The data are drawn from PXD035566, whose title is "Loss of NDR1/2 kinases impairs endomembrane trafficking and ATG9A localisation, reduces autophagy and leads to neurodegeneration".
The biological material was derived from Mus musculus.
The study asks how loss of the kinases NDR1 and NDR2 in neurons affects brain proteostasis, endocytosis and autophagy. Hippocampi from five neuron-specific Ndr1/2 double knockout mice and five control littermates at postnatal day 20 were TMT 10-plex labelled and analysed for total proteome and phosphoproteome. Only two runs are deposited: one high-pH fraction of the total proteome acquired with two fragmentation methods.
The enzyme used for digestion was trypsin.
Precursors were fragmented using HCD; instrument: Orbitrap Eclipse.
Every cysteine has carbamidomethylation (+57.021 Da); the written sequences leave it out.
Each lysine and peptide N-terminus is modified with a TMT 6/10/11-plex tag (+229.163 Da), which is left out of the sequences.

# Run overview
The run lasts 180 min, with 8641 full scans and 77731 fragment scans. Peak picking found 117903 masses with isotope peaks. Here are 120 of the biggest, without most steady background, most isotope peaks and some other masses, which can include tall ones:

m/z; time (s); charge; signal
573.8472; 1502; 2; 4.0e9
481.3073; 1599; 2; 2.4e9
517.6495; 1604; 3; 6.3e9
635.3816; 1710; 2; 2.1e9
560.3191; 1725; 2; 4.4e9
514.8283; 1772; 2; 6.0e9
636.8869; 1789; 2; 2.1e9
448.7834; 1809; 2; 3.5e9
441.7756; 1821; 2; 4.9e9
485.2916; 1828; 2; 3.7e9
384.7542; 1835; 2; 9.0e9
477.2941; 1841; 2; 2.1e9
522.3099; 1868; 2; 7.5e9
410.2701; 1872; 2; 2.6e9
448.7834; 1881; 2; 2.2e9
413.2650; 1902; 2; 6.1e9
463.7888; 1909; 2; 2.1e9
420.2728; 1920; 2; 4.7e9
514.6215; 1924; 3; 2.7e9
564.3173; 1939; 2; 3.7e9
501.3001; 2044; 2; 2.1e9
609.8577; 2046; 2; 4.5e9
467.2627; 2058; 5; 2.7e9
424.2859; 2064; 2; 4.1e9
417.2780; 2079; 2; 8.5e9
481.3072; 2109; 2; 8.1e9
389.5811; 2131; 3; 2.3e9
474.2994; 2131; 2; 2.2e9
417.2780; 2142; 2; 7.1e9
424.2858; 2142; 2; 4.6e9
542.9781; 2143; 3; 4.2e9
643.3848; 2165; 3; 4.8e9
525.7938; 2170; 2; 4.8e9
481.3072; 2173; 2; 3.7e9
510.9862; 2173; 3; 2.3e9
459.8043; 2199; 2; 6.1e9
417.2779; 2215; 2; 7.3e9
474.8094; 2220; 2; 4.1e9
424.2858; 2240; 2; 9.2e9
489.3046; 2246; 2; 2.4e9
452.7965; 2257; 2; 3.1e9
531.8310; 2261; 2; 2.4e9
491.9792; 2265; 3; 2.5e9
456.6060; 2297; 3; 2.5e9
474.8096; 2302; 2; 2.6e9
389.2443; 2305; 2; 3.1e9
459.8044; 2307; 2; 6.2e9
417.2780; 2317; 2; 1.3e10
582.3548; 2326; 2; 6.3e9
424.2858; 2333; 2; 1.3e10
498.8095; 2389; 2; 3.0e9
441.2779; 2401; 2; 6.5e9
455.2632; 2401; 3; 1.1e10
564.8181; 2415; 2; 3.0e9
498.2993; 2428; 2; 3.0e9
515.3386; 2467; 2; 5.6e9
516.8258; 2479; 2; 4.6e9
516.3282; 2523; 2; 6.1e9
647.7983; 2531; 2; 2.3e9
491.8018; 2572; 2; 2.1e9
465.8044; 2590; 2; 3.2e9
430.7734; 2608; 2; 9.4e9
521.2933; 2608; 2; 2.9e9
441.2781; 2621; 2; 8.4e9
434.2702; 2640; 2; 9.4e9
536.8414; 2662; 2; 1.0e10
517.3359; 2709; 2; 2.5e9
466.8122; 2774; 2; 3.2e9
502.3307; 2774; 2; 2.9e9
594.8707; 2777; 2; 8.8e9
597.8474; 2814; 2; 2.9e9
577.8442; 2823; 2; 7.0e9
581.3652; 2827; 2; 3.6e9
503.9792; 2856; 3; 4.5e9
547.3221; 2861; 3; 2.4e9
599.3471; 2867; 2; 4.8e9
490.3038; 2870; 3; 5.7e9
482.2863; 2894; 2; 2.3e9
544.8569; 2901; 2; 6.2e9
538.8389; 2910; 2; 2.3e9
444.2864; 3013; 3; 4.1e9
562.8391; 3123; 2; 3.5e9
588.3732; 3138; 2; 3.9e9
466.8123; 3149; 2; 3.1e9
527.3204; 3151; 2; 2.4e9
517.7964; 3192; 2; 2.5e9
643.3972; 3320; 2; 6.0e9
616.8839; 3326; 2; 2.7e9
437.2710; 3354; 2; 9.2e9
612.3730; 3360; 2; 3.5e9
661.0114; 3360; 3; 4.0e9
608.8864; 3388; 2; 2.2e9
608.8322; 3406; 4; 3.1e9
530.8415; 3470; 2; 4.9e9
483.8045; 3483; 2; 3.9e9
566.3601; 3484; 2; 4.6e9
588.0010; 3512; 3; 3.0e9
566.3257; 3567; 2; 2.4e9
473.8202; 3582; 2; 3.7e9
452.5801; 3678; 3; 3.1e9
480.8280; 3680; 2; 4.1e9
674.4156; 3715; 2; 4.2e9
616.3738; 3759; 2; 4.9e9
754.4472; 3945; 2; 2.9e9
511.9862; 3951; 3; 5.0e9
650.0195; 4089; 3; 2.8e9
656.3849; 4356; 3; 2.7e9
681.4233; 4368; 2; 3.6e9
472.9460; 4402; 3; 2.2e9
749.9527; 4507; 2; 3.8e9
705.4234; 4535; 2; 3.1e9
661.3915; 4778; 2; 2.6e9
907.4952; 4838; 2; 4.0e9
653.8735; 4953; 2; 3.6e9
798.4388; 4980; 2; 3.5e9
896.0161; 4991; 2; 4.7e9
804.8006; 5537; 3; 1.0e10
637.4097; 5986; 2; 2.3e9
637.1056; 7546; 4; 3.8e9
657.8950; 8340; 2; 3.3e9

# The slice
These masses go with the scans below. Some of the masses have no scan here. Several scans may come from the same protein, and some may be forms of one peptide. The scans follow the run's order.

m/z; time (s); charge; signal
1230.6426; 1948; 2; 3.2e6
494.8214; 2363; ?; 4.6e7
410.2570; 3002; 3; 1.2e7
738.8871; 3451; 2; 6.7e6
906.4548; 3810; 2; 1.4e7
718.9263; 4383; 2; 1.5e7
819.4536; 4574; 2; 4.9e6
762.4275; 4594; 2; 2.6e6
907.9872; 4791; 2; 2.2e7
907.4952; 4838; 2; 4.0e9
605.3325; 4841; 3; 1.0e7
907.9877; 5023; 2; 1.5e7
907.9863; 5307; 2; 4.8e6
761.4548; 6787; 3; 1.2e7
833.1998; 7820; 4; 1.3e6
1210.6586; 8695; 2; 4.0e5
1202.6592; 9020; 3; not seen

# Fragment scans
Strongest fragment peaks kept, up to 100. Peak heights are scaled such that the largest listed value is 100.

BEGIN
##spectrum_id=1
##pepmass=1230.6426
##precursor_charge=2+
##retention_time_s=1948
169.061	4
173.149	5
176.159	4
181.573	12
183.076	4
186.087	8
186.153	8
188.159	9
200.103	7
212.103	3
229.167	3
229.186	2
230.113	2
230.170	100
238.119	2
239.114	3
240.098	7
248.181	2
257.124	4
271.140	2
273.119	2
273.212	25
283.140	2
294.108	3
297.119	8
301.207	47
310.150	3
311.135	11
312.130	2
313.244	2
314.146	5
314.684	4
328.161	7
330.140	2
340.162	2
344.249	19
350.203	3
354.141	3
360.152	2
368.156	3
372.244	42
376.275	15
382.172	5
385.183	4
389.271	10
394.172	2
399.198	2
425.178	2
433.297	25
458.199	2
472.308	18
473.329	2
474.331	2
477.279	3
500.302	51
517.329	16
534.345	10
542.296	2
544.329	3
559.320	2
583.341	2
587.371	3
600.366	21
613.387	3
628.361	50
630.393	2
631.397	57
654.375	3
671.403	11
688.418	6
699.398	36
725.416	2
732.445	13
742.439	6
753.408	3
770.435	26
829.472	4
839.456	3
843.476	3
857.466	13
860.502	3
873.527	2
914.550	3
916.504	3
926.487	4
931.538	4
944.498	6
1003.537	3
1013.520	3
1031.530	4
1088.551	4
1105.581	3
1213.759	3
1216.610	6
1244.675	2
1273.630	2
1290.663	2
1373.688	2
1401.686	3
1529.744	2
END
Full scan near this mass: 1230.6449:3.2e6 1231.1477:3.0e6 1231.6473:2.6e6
Possible sequences:
#1 AAQQAASSSGQGQQAQTPTGK, probability 99%
Fragment ions: internal GQ 186.087, internal AQ 200.103, internal QT-H2O 212.103, internal QT 230.113, tag ion 230.170, internal QQ 257.124, internal QAA 271.140, internal SGQ 273.119, a1 273.212, b1 301.207, internal QGQ 314.146, internal AQQ 328.161, internal SGQG 330.140, a2 344.249, internal SSGQ 360.152, b2 372.244, y1 376.275, internal GQQA 385.183, internal AQQA 399.198, y2 433.297, a3 472.308, b3 500.302, y3 534.345, a4 600.366, y4-H2O 613.387, b4 628.361, y4 631.397, a5 671.403, b5 699.398, y5 732.445, a6 742.439, b6-NH3 753.408, b6 770.435, a7 829.472, b7-H2O 839.456, y6-NH3 843.476, b7 857.466, y6 860.502, a8 916.504, b8-H2O 926.487, y7 931.538, b8 944.498, a9 1003.537, b9-H2O 1013.520, b9 1031.530, b10 1088.551, b11 1216.610, y10 1244.675, b12 1273.630, a13 1373.688, b13 1401.686, b14 1529.744

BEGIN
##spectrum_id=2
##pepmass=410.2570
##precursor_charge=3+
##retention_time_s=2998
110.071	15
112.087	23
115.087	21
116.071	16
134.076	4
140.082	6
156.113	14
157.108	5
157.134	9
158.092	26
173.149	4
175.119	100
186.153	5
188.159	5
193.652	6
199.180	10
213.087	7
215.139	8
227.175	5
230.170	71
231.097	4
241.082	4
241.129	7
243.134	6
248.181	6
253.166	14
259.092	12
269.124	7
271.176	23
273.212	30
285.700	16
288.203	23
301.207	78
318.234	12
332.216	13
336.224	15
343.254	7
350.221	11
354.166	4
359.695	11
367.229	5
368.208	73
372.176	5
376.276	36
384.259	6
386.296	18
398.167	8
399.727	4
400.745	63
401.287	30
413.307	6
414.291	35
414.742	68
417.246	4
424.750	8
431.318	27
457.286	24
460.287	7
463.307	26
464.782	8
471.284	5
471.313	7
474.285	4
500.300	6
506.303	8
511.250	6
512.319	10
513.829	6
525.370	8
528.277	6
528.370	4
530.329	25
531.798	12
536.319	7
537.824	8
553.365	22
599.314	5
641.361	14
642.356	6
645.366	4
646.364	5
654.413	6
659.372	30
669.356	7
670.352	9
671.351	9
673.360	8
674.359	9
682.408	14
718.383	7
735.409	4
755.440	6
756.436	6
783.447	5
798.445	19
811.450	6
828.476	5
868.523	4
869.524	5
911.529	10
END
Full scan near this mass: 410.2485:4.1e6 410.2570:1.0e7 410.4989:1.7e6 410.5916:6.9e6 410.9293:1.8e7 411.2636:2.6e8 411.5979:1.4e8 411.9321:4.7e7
Possible sequences:
#1 AIREELLR, probability 99%
Fragment ions: imm(R-NH3) 112.087, y1-H2O 157.108, y1-NH3 158.092, y1 175.119, internal LL-CO 199.180, internal EL-CO 215.139, internal LL 227.175, tag ion 230.170, internal EE-CO 231.097, internal EE-H2O 241.082, internal EL 243.134, internal EE 259.092, y2-NH3 271.176, a1 273.212, b3²⁺ 285.700, y2 288.203, b1 301.207, b4²⁺ 350.221, internal EEL-H2O 354.166, internal EEL 372.176, y3-NH3 384.259, a2 386.296, y6-NH3²⁺ 399.727, y3 401.287, b2 414.291, b5²⁺ 414.742, y7²⁺ 464.782, b6²⁺ 471.284, y4-H2O 512.319, internal IREE 528.277, y4 530.329, b3-NH3 553.365, y5-H2O 641.361, y5 659.372, b4-NH3 682.408, y6-NH3 798.445, b5-NH3 811.450, b5 828.476, y7-NH3 911.529

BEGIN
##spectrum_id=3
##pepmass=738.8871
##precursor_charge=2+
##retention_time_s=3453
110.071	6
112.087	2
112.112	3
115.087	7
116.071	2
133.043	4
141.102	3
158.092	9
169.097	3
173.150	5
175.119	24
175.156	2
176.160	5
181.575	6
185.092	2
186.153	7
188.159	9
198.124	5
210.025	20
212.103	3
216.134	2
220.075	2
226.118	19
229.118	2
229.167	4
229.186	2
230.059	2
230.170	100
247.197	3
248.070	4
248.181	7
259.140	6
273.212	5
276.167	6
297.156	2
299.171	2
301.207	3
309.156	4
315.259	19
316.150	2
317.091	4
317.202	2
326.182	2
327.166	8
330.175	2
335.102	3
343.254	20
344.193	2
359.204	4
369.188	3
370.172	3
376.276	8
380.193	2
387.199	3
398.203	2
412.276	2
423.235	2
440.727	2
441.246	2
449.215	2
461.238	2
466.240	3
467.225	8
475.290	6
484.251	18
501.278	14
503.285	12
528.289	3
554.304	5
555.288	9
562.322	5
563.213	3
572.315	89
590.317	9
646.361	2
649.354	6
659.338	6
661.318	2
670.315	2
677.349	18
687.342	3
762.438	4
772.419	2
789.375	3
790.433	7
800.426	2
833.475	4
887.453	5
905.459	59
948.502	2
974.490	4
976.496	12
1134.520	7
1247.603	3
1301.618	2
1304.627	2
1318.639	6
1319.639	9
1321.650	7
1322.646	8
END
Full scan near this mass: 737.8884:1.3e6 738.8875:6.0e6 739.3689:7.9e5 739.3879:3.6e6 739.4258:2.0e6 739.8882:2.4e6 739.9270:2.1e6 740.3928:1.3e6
Possible sequences:
#1 LCSSLDAPQTR, probability 99%
Fragment ions: imm(R-NH3) 112.087, imm(C(cam)) 133.043, internal AP-CO 141.102, y1-NH3 158.092, internal AP 169.097, y1 175.119, internal PQ-CO 198.124, internal CS-CO 220.075, internal PQ 226.118, internal LD 229.118, internal CS-H2O 230.059, tag ion 230.170, internal CS 248.070, y2-NH3 259.140, y2 276.167, internal APQ 297.156, internal PQT-H2O 309.156, a1 315.259, internal SLD 316.150, internal CSS-H2O 317.091, internal PQT 327.166, internal CSS 335.102, b1 343.254, y3-NH3 387.199, internal APQT 398.203, a2 475.290, y4-NH3 484.251, y4 501.278, b2 503.285, y5-H2O 554.304, y5-NH3 555.288, a3 562.322, y5 572.315, b3 590.317, a4 649.354, b4-H2O 659.338, y6-NH3 670.315, b4 677.349, y6 687.342, a5 762.438, b5-H2O 772.419, b5 790.433, y7 800.426, y8 887.453, b6 905.459, a7 948.502, y9 974.490, b7 976.496, y10 1134.520

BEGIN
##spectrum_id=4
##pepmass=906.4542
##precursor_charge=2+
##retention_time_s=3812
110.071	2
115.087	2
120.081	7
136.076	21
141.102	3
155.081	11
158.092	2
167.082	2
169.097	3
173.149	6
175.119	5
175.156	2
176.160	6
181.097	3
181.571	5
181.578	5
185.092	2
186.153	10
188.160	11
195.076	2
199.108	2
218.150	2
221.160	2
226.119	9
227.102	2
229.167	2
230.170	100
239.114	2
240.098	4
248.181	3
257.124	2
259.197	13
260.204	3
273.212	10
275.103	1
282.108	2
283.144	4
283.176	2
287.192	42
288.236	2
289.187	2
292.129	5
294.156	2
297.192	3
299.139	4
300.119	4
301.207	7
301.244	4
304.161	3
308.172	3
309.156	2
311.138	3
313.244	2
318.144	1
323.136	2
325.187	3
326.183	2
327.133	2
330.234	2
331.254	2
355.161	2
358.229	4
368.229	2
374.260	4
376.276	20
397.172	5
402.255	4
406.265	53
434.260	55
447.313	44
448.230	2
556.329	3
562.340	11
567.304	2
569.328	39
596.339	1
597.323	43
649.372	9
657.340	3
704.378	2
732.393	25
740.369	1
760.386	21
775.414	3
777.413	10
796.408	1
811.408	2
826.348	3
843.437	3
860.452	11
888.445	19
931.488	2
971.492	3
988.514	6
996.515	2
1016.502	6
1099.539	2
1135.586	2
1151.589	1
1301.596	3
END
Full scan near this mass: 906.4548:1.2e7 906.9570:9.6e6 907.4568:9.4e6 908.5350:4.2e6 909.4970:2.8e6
Possible sequences:
#1 GFYYQQM(+15.99)SDAK, probability 99%
Fragment ions: imm(F) 120.081, imm(Y) 136.076, tag ion 230.170, internal QQ 257.124, a1 259.197, internal FY-CO 283.144, b1 287.192, internal YQ 292.129, internal YY-CO 299.139, internal FY 311.138, internal YY 327.133, y1 376.276, a2 406.265, b2 434.260, y2 447.313, y3 562.340, a3 569.328, b3 597.323, y4 649.372, a4 732.393, b4 760.386, y5 796.408, a5 860.452, b5 888.445, a6 988.514, b6 1016.502, b7-CH4SO 1099.539, y8-CH4SO 1151.589, b9-CH4SO 1301.596

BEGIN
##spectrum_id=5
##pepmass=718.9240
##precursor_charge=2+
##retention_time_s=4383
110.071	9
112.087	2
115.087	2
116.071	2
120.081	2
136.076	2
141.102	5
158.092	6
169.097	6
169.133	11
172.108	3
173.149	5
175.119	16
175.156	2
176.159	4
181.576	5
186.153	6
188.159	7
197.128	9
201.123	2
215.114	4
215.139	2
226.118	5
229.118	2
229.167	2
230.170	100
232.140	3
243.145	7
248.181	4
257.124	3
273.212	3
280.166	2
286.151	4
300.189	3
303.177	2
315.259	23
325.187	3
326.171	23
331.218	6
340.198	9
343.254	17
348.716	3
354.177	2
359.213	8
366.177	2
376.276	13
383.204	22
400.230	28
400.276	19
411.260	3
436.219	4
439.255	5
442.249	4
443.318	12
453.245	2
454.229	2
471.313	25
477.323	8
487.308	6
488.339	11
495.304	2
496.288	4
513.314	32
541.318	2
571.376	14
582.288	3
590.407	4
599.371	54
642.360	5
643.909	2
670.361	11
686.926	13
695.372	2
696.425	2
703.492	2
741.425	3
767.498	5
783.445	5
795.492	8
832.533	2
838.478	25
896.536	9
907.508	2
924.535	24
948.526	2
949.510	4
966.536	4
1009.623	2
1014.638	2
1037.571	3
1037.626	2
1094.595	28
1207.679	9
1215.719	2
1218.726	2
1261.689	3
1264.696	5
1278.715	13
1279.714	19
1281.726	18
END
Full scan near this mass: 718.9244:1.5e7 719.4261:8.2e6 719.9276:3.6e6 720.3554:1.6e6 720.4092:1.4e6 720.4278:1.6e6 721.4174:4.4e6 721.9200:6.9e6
Possible sequences:
#1 IGAQPVEIPAGR, probability 99%
Fragment ions: imm(R-NH3) 112.087, internal PA-CO 141.102, y1-NH3 158.092, internal PA 169.097, internal PV-CO 169.133, y1 175.119, internal PV 197.128, internal VE-CO 201.123, y2-NH3 215.114, internal QP 226.118, internal VE 229.118, tag ion 230.170, y2 232.140, internal GAQ 257.124, y3-NH3 286.151, y3 303.177, a1 315.259, internal QPV 325.187, internal PVE 326.171, b1 343.254, internal GAQP 354.177, y4-NH3 383.204, y4 400.230, b2 400.276, internal PVEI 439.255, a3 443.318, internal QPVE 454.229, b3 471.313, y5-NH3 496.288, y5 513.314, a4 571.376, b4 599.371, y6 642.360, b5 696.425, y7 741.425, a6 767.498, b6 795.492, y8 838.478, a7 896.536, b7-NH3 907.508, b7 924.535, y9-H2O 948.526, y9-NH3 949.510, y9 966.536, a8 1009.623, y10 1037.571, b8 1037.626, y11 1094.595

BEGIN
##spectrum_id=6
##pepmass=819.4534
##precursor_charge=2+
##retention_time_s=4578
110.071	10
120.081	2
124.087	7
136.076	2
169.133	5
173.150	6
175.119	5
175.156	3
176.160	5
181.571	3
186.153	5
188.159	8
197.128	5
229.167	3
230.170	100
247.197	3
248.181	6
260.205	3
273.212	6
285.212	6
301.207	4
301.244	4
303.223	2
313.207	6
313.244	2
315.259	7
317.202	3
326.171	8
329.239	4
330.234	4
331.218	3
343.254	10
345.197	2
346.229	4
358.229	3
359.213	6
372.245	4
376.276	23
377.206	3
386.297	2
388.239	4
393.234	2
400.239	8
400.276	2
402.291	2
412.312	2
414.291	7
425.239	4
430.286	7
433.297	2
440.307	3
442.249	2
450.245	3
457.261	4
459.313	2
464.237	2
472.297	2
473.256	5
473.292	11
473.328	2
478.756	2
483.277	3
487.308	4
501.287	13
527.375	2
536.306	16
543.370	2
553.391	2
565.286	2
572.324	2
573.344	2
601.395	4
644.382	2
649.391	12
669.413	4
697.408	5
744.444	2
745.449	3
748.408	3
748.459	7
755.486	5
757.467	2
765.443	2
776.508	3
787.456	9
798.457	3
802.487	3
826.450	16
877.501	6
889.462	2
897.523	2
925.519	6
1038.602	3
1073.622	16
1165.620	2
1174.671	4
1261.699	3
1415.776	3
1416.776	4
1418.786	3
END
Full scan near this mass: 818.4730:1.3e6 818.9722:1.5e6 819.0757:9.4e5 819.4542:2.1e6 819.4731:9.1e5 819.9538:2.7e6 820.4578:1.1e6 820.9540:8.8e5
Possible sequences:
#1 M(+15.99)STPVEVLCK, probability 99%
Fragment ions: tag ion 230.170, y1 376.276, b1 377.206, b2-CH4SO 400.239, b2 464.237, b3-CH4SO 501.287, y2 536.306, b3 565.286, y3 649.391, b5-CH4SO 697.408, y4 748.459, p-CH4SO²⁺ 787.456, b6-CH4SO 826.450, y5 877.501, b7-CH4SO 925.519, b8-CH4SO 1038.602, y7 1073.622, y8 1174.671, y9 1261.699

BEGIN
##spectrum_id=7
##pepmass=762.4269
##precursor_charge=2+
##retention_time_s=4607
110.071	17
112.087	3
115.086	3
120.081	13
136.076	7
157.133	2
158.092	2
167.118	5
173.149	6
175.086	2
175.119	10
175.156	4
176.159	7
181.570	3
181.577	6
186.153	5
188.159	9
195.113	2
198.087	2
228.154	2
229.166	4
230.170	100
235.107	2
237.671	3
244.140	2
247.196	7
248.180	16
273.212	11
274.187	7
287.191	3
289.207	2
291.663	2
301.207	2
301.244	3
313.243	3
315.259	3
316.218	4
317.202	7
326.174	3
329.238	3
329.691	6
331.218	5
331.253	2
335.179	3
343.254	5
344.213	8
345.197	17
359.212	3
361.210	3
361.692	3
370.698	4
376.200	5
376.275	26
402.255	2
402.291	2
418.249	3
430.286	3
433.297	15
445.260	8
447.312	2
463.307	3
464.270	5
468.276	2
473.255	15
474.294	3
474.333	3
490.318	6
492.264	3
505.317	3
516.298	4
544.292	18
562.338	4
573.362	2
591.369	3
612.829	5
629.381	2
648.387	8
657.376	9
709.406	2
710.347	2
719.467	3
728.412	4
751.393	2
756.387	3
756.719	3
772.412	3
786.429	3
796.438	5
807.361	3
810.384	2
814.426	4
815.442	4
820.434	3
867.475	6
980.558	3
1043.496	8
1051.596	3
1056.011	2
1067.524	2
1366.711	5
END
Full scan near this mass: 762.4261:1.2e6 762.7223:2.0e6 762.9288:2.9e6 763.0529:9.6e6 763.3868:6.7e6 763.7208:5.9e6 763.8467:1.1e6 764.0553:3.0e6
Possible sequences:
#1 NEAIASFEGK, probability 99%
Fragment ions: imm(F) 120.081, tag ion 230.170, a1 316.218, b1 344.213, y1 376.275, y2 433.297, a2 445.260, b2 473.255, a3 516.298, b3 544.292, y3 562.338, a4 629.381, b4 657.376, y4 709.406, b5 728.412, y5 796.438, b6 815.442, y6 867.475, y7 980.558, y8 1051.596

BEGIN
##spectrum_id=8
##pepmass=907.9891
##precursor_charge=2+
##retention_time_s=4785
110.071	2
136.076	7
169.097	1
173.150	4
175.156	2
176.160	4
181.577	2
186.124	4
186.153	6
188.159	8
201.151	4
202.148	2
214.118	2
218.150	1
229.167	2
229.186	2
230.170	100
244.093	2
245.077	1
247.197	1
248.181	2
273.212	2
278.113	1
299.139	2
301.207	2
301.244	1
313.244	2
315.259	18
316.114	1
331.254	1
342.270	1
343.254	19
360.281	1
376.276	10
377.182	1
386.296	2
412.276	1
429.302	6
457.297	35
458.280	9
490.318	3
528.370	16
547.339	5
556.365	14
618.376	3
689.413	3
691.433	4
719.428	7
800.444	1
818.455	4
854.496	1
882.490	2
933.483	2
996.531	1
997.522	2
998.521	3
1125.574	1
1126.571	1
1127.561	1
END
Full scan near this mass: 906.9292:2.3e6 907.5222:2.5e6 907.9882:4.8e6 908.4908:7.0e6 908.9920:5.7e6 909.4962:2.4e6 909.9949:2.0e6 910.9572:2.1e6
Possible sequences:
#1 INVYYN(+0.98)EAAGNK, probability 99%
Fragment ions: imm(Y) 136.076, internal NV-CO 186.124, internal NV 214.118, tag ion 230.170, internal N(+0.98)E 245.077, a1 315.259, internal N(+0.98)EA 316.114, b1 343.254, y1 376.276, internal NVY 377.182, a2 429.302, b2 457.297, y2 490.318, a3 528.370, y3 547.339, b3 556.365, y4 618.376, y5 689.413, a4 691.433, b4 719.428, y6-H2O 800.444, y6 818.455, a5 854.496, b5 882.490, y7 933.483, b6 997.522, b6 M+1 998.521, b7 1126.571

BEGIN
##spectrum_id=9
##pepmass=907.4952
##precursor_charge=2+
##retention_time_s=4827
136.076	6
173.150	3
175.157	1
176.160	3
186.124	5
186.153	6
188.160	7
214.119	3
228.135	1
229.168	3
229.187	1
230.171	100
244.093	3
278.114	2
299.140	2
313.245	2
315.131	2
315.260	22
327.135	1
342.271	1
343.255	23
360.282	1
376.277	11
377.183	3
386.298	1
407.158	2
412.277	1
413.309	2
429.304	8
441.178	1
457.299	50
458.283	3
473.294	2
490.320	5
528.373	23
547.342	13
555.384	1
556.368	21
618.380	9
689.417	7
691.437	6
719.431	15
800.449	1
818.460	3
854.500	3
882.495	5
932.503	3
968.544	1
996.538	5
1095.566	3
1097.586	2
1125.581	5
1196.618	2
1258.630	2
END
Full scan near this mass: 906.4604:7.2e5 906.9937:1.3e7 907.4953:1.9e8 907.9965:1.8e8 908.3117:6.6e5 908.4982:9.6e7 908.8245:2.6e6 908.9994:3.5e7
Against scan 8, this peptide measures about 0.99 Da lighter. Shared peaks include that scan's b4, b5, y1, y2, y3, y4, y5 and y6. Moved by the same mass: that scan's b6 to 996.538, b7 to 1125.581, y7 to 932.503.
Possible sequences:
#1 INVYYNEAAGNK, probability 99%
Fragment ions: imm(Y) 136.076, internal NV-CO 186.124, internal NV 214.119, tag ion 230.171, internal NE 244.093, internal YN 278.114, internal YY-CO 299.140, internal NEA 315.131, a1 315.260, internal YY 327.135, b1 343.255, y1 376.277, internal NVY 377.183, internal YNE 407.158, a2 429.304, internal YYN 441.178, b2 457.299, y2-NH3 473.294, y2 490.320, a3 528.373, y3 547.342, b3 556.368, y4 618.380, y5 689.417, a4 691.437, b4 719.431, y6-H2O 800.449, y6 818.460, a5 854.500, b5 882.495, y7 932.503, a6 968.544, b6 996.538, y8 1095.566, a7 1097.586, b7 1125.581, b8 1196.618, y9 1258.630

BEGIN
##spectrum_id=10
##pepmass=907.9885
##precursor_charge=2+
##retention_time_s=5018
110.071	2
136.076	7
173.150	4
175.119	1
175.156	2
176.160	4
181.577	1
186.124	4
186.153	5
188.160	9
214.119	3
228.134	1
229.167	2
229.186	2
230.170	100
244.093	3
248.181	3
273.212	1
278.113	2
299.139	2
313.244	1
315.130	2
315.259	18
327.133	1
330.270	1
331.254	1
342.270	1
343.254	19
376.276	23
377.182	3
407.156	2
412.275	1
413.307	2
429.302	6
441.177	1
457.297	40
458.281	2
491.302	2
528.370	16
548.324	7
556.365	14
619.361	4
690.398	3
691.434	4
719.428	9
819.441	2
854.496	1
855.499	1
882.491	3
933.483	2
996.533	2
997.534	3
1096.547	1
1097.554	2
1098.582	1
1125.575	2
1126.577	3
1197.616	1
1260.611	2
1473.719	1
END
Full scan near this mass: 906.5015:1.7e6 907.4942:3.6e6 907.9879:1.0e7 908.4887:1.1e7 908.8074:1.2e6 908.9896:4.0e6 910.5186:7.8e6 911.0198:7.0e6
Same precursor as scan 8, but 4 min later. A modification may sit on another residue here, which would move the fragments between the two sites. Recurring here: that scan's b1, b2, b3, b4, b5, y1 and y7.
Possible sequences:
#1 INVYYNEAAGN(+0.98)K, probability 99%
Fragment ions: imm(Y) 136.076, internal NV-CO 186.124, internal NV 214.119, tag ion 230.170, internal NE 244.093, internal YN 278.113, internal YY-CO 299.139, internal NEA 315.130, a1 315.259, internal YY 327.133, b1 343.254, y1 376.276, internal NVY 377.182, internal YNE 407.156, a2 429.302, internal YYN 441.177, b2 457.297, y2 491.302, a3 528.370, y3 548.324, b3 556.365, y4 619.361, y5 690.398, a4 691.434, b4 719.428, y6 819.441, a5 854.496, a5 M+1 855.499, b5 882.491, y7 933.483, b6 996.533, y8 1096.547, y8 M+1 1097.554, b7 1125.575

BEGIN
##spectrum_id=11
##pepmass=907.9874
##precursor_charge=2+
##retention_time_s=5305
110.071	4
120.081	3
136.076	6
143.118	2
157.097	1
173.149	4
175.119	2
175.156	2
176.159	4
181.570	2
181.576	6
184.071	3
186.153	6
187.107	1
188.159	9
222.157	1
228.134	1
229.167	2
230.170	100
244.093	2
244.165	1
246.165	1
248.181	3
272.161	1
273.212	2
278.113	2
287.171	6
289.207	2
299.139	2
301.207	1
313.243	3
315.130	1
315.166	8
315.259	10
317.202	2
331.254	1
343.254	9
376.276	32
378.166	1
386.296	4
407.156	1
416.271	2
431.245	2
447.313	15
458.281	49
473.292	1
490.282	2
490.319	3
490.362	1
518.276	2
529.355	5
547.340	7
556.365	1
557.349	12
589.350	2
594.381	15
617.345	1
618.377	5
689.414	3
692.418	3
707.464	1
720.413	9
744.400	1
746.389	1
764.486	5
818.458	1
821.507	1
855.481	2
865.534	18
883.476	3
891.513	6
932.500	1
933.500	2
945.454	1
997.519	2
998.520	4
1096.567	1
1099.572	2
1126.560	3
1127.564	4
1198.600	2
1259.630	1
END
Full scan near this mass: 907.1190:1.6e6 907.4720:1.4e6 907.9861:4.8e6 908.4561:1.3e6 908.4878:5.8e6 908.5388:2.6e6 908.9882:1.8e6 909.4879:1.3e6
Same precursor as scan 8, but 9 min later. A modification may sit on another residue here, which would move the fragments between the two sites. Shared peaks include scan 8's b6, b7, y1, y2, y3, y4, y5 and y6.
Possible sequences:
#1 IN(+0.98)VYYNEAAGNK, probability 99%
Fragment ions: imm(Y) 136.076, tag ion 230.170, internal NEA 315.130, a1 315.259, b1 343.254, y1 376.276, internal N(+0.98)VY 378.166, internal YNE 407.156, b2 458.281, y2-NH3 473.292, y2 490.319, a3 529.355, y3 547.340, b3 557.349, y4 618.377, y5 689.414, a4 692.418, b4 720.413, y6 818.458, a5 855.481, b5 883.476, y7 932.500, b6 997.519, b7 1126.560, b7 M+1 1127.564

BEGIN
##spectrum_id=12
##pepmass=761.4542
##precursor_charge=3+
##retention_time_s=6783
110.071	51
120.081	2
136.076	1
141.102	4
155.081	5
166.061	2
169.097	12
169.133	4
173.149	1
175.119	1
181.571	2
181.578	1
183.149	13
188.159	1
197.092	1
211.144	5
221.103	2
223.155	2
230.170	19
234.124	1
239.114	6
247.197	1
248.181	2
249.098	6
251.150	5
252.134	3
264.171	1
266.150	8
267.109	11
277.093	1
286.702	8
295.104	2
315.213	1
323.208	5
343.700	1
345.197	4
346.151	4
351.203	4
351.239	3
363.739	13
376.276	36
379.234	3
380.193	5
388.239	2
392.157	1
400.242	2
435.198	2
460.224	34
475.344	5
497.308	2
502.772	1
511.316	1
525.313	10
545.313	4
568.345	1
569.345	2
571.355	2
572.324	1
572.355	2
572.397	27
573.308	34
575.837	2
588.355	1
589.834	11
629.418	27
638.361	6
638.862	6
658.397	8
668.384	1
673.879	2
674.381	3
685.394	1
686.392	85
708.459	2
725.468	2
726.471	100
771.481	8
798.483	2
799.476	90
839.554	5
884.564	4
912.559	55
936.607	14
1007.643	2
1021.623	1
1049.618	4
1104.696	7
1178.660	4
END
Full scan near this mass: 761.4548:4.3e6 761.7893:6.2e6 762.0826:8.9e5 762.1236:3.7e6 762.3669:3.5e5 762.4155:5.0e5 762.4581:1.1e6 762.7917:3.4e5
Possible sequences:
#1 DDILIIHEPAPLPGPVK, probability 99%
Fragment ions: imm(H) 110.071, internal PA-CO 141.102, internal PG 155.081, internal PA 169.097, internal PL-CO 183.149, internal PL 211.144, internal IH-CO 223.155, tag ion 230.170, internal HE-CO 239.114, internal HE-H2O 249.098, internal IH 251.150, internal PGP 252.134, internal PAP 266.150, internal HE 267.109, y3²⁺ 286.702, y4²⁺ 315.213, b1 345.197, internal PGPV 351.203, y5²⁺ 363.739, y1 376.276, internal PAPL 379.234, internal IHE 380.193, internal HEPA 435.198, b2 460.224, y2 475.344, b7²⁺ 525.313, a3 545.313, y3 572.397, b3 573.308, b8²⁺ 589.834, y4 629.418, b9²⁺ 638.361, b9²⁺ M+1 638.862, a4 658.397, b4-H2O 668.384, b10²⁺ 673.879, b10²⁺ M+1 674.381, b4 686.392, y5 726.471, a5 771.481, b5 799.476, y6 839.554, a6 884.564, b6 912.559, y7 936.607, y8 1007.643, a7 1021.623, b7 1049.618, y9 1104.696, b8 1178.660

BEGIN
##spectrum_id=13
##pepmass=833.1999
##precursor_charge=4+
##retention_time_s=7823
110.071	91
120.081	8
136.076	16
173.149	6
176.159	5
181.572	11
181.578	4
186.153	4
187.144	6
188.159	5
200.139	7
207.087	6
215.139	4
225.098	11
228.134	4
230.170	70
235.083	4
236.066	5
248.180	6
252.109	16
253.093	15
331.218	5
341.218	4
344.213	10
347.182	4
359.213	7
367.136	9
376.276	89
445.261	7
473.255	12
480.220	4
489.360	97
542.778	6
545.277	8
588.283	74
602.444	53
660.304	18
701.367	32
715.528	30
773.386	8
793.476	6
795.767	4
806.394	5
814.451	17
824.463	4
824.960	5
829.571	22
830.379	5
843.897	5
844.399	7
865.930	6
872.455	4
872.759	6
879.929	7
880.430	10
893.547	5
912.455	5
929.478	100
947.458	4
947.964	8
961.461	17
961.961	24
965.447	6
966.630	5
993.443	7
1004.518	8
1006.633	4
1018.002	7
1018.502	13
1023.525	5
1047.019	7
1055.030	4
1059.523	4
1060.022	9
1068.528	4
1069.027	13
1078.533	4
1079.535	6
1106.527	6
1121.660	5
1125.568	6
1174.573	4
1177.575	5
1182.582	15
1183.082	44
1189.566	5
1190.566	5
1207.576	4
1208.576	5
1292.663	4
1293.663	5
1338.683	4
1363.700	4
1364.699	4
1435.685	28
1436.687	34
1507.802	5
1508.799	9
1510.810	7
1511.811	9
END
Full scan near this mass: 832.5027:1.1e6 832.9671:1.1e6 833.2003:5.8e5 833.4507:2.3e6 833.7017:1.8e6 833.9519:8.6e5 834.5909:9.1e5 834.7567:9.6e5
Possible sequences:
#1 NEDIIDPAEDRNFYITIDHNLIIK, probability 99%
Fragment ions: imm(H) 110.071, imm(F) 120.081, imm(Y) 136.076, internal IT-CO 187.144, internal NL-CO 200.139, internal IT 215.139, internal DH-CO 225.098, internal NL 228.134, tag ion 230.170, internal HN 252.109, internal DH 253.093, internal NLI 341.218, b1 344.213, internal DHN 367.136, y1 376.276, a2 445.261, b2 473.255, internal IDHN 480.220, y2 489.360, b3 588.283, y3 602.444, b4 701.367, y4 715.528, b12²⁺ 806.394, b5 814.451, y5 829.571, b13²⁺ 879.929, b13²⁺ M+1 880.430, b6-NH3 912.455, b6 929.478, b14²⁺ 961.461, b14²⁺ M+1 961.961, y6 966.630, b15²⁺ 1018.002, b15²⁺ M+1 1018.502, b16-H2O²⁺ 1059.523, b16-NH3²⁺ 1060.022, b16²⁺ 1068.528, b18²⁺ 1182.582

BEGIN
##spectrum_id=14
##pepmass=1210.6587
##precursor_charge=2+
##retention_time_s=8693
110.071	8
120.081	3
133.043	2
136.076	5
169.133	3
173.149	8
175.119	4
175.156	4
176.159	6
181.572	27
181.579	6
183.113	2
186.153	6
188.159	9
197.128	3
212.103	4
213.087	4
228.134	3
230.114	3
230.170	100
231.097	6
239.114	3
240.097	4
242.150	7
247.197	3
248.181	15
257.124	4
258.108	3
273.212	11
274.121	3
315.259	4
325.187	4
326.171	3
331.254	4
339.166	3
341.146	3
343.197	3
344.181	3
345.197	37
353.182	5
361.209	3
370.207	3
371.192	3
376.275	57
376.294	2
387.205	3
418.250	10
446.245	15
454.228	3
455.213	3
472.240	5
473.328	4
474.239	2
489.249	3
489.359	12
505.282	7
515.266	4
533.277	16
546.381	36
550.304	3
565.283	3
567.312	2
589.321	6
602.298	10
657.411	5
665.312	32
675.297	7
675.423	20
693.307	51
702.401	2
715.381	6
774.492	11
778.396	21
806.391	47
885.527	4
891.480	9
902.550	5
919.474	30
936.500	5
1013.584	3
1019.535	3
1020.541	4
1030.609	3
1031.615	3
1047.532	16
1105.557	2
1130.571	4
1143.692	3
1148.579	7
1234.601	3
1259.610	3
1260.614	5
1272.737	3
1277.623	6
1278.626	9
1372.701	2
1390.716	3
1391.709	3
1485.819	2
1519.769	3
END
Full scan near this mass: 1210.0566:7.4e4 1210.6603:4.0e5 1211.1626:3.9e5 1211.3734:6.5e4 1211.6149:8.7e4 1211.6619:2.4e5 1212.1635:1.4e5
Possible sequences:
#1 DTSCLLQTELQQVEGLK, probability 99%
Fragment ions: imm(C(cam)) 133.043, internal QT-H2O 212.103, internal TE-H2O 213.087, internal QV 228.134, internal QT 230.114, tag ion 230.170, internal TE 231.097, internal LQ 242.150, internal QQ 257.124, internal CL 274.121, internal LQT-H2O 325.187, internal TEL-H2O 326.171, internal LQT 343.197, internal TEL 344.181, b1 345.197, internal ELQ-H2O 353.182, internal LQQ 370.207, internal ELQ 371.192, y1 376.275, internal CLL 387.205, a2 418.250, b2 446.245, internal LQTE 472.240, internal SCLL 474.239, y2 489.359, a3 505.282, b3-H2O 515.266, b3 533.277, y3 546.381, y4-H2O 657.411, a4 665.312, b4-H2O 675.297, y4 675.423, b4 693.307, y5 774.492, a5 778.396, b5 806.391, y6-NH3 885.527, a6 891.480, y6 902.550, b6 919.474, y7-NH3 1013.584, a7 1019.535, y7 1030.609, y7 M+1 1031.615, b7 1047.532, b8-H2O 1130.571, y8 1143.692, b8 1148.579, b9-H2O 1259.610, y9 1272.737, b9 1277.623, b9 M+1 1278.626, b10-H2O 1372.701, b10 1390.716, b10 M+1 1391.709

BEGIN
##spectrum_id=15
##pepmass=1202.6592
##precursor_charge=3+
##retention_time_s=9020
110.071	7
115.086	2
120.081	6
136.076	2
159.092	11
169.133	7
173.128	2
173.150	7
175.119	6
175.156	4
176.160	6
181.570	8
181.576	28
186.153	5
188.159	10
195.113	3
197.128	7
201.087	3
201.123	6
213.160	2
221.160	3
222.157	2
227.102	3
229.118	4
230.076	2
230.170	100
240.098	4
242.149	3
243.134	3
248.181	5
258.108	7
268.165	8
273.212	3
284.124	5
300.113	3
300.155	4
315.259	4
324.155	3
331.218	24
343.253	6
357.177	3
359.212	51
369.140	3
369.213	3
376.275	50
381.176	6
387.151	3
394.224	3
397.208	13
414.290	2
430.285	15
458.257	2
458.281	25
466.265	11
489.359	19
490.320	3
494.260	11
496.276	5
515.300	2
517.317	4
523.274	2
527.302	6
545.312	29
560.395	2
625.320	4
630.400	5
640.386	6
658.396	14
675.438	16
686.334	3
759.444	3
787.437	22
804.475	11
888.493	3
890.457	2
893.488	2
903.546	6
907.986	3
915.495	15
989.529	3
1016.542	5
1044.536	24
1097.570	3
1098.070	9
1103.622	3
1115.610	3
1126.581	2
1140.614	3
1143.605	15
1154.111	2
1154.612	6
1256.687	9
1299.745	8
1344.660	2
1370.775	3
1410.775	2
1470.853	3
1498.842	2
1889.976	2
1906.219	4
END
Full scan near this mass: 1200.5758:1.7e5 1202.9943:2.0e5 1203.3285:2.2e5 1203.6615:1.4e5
Possible sequences:
#1 EVSLEQEVLLQCRPPEGIPVAEVEWLK, probability 99%
Fragment ions: imm(W) 159.092, internal PV-CO 169.133, internal SL-CO 173.128, internal PP 195.113, internal PV 197.128, internal AE 201.087, internal SL 201.123, internal VL 213.160, internal PE 227.102, internal EV 229.118, tag ion 230.170, internal EQ-H2O 240.098, internal LQ 242.149, internal LE 243.134, internal EQ 258.108, internal GIP 268.165, internal PEG 284.124, internal EGI 300.155, internal PPE 324.155, a1 331.218, internal QEV 357.177, b1 359.212, internal EQE-H2O 369.140, y1 376.275, internal PPEG 381.176, internal EQE 387.151, internal PEGI 397.208, a2 430.285, b2 458.281, y2 489.359, internal PPEGI 494.260, internal PVAEV 496.276, a3 517.317, b3-H2O 527.302, b3 545.312, internal PVAEVE 625.320, a4 630.400, b4-H2O 640.386, b4 658.396, y3 675.438, a5 759.444, b5 787.437, y4 804.475, y14-NH3²⁺ 888.493, y5 903.546, b6 915.495, a7 1016.542, b7 1044.536, b17²⁺ 1097.570, y7 1103.622, a8 1115.610, b8-NH3 1126.581, b8 1143.605, b18²⁺ 1154.111, b18²⁺ M+1 1154.612, b9 1256.687, y9 1299.745

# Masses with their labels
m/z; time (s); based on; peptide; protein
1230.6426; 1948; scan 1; AAQQAASSSGQGQQAQTPTGK; Csnk1a1
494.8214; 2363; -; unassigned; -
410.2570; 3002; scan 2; AIREELLR; Kiaa1549
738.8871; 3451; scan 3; LCSSLDAPQTR; Unc5c
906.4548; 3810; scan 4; GFYYQQM(+15.99)SDAK; Slc7a14
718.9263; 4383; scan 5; IGAQPVEIPAGR; Kiaa1549
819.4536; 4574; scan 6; M(+15.99)STPVEVLCK; Csnk1a1
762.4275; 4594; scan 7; NEAIASFEGK; Rufy1
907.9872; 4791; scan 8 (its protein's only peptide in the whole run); INVYYN(+0.98)EAAGNK; Tubb2a (rests on one peptide)
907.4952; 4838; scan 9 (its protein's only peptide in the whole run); INVYYNEAAGNK; Tubb2a (rests on one peptide)
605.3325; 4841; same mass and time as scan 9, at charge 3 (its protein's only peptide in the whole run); INVYYNEAAGNK; Tubb2a (rests on one peptide)
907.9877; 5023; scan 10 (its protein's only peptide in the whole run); INVYYNEAAGN(+0.98)K; Tubb2a (rests on one peptide)
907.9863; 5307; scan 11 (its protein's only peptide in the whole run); IN(+0.98)VYYNEAAGNK; Tubb2a (rests on one peptide)
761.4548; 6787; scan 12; DDILIIHEPAPLPGPVK; Kiaa1549
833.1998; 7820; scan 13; NEDIIDPAEDRNFYITIDHNLIIK; Unc5c
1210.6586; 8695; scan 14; DTSCLLQTELQQVEGLK; Rufy1
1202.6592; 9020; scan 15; EVSLEQEVLLQCRPPEGIPVAEVEWLK; Unc5c

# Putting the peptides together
- Scans 1 and 6: 2 peptides of Casein kinase I isoform alpha (Csnk1a1, Q8BK63). These scans cover residues 241-250 and 305-325 of its 337 residues.
- Scans 2, 5 and 12: 3 peptides of UPF0606 protein KIAA1549 (Kiaa1549, Q68FD9). These scans cover residues 1355-1371, 1823-1834 and 1920-1927 of its 1940 residues.
- Scans 3, 13 and 15: 3 peptides of Netrin receptor UNC5C (Unc5c, O08747). These scans cover residues 177-227 and 852-862 of its 931 residues.
- Scans 7 and 14: 2 peptides of RUN and FYVE domain-containing protein 1 (Rufy1, Q8BIJ7). These scans cover residues 485-494 and 574-590 of its 712 residues.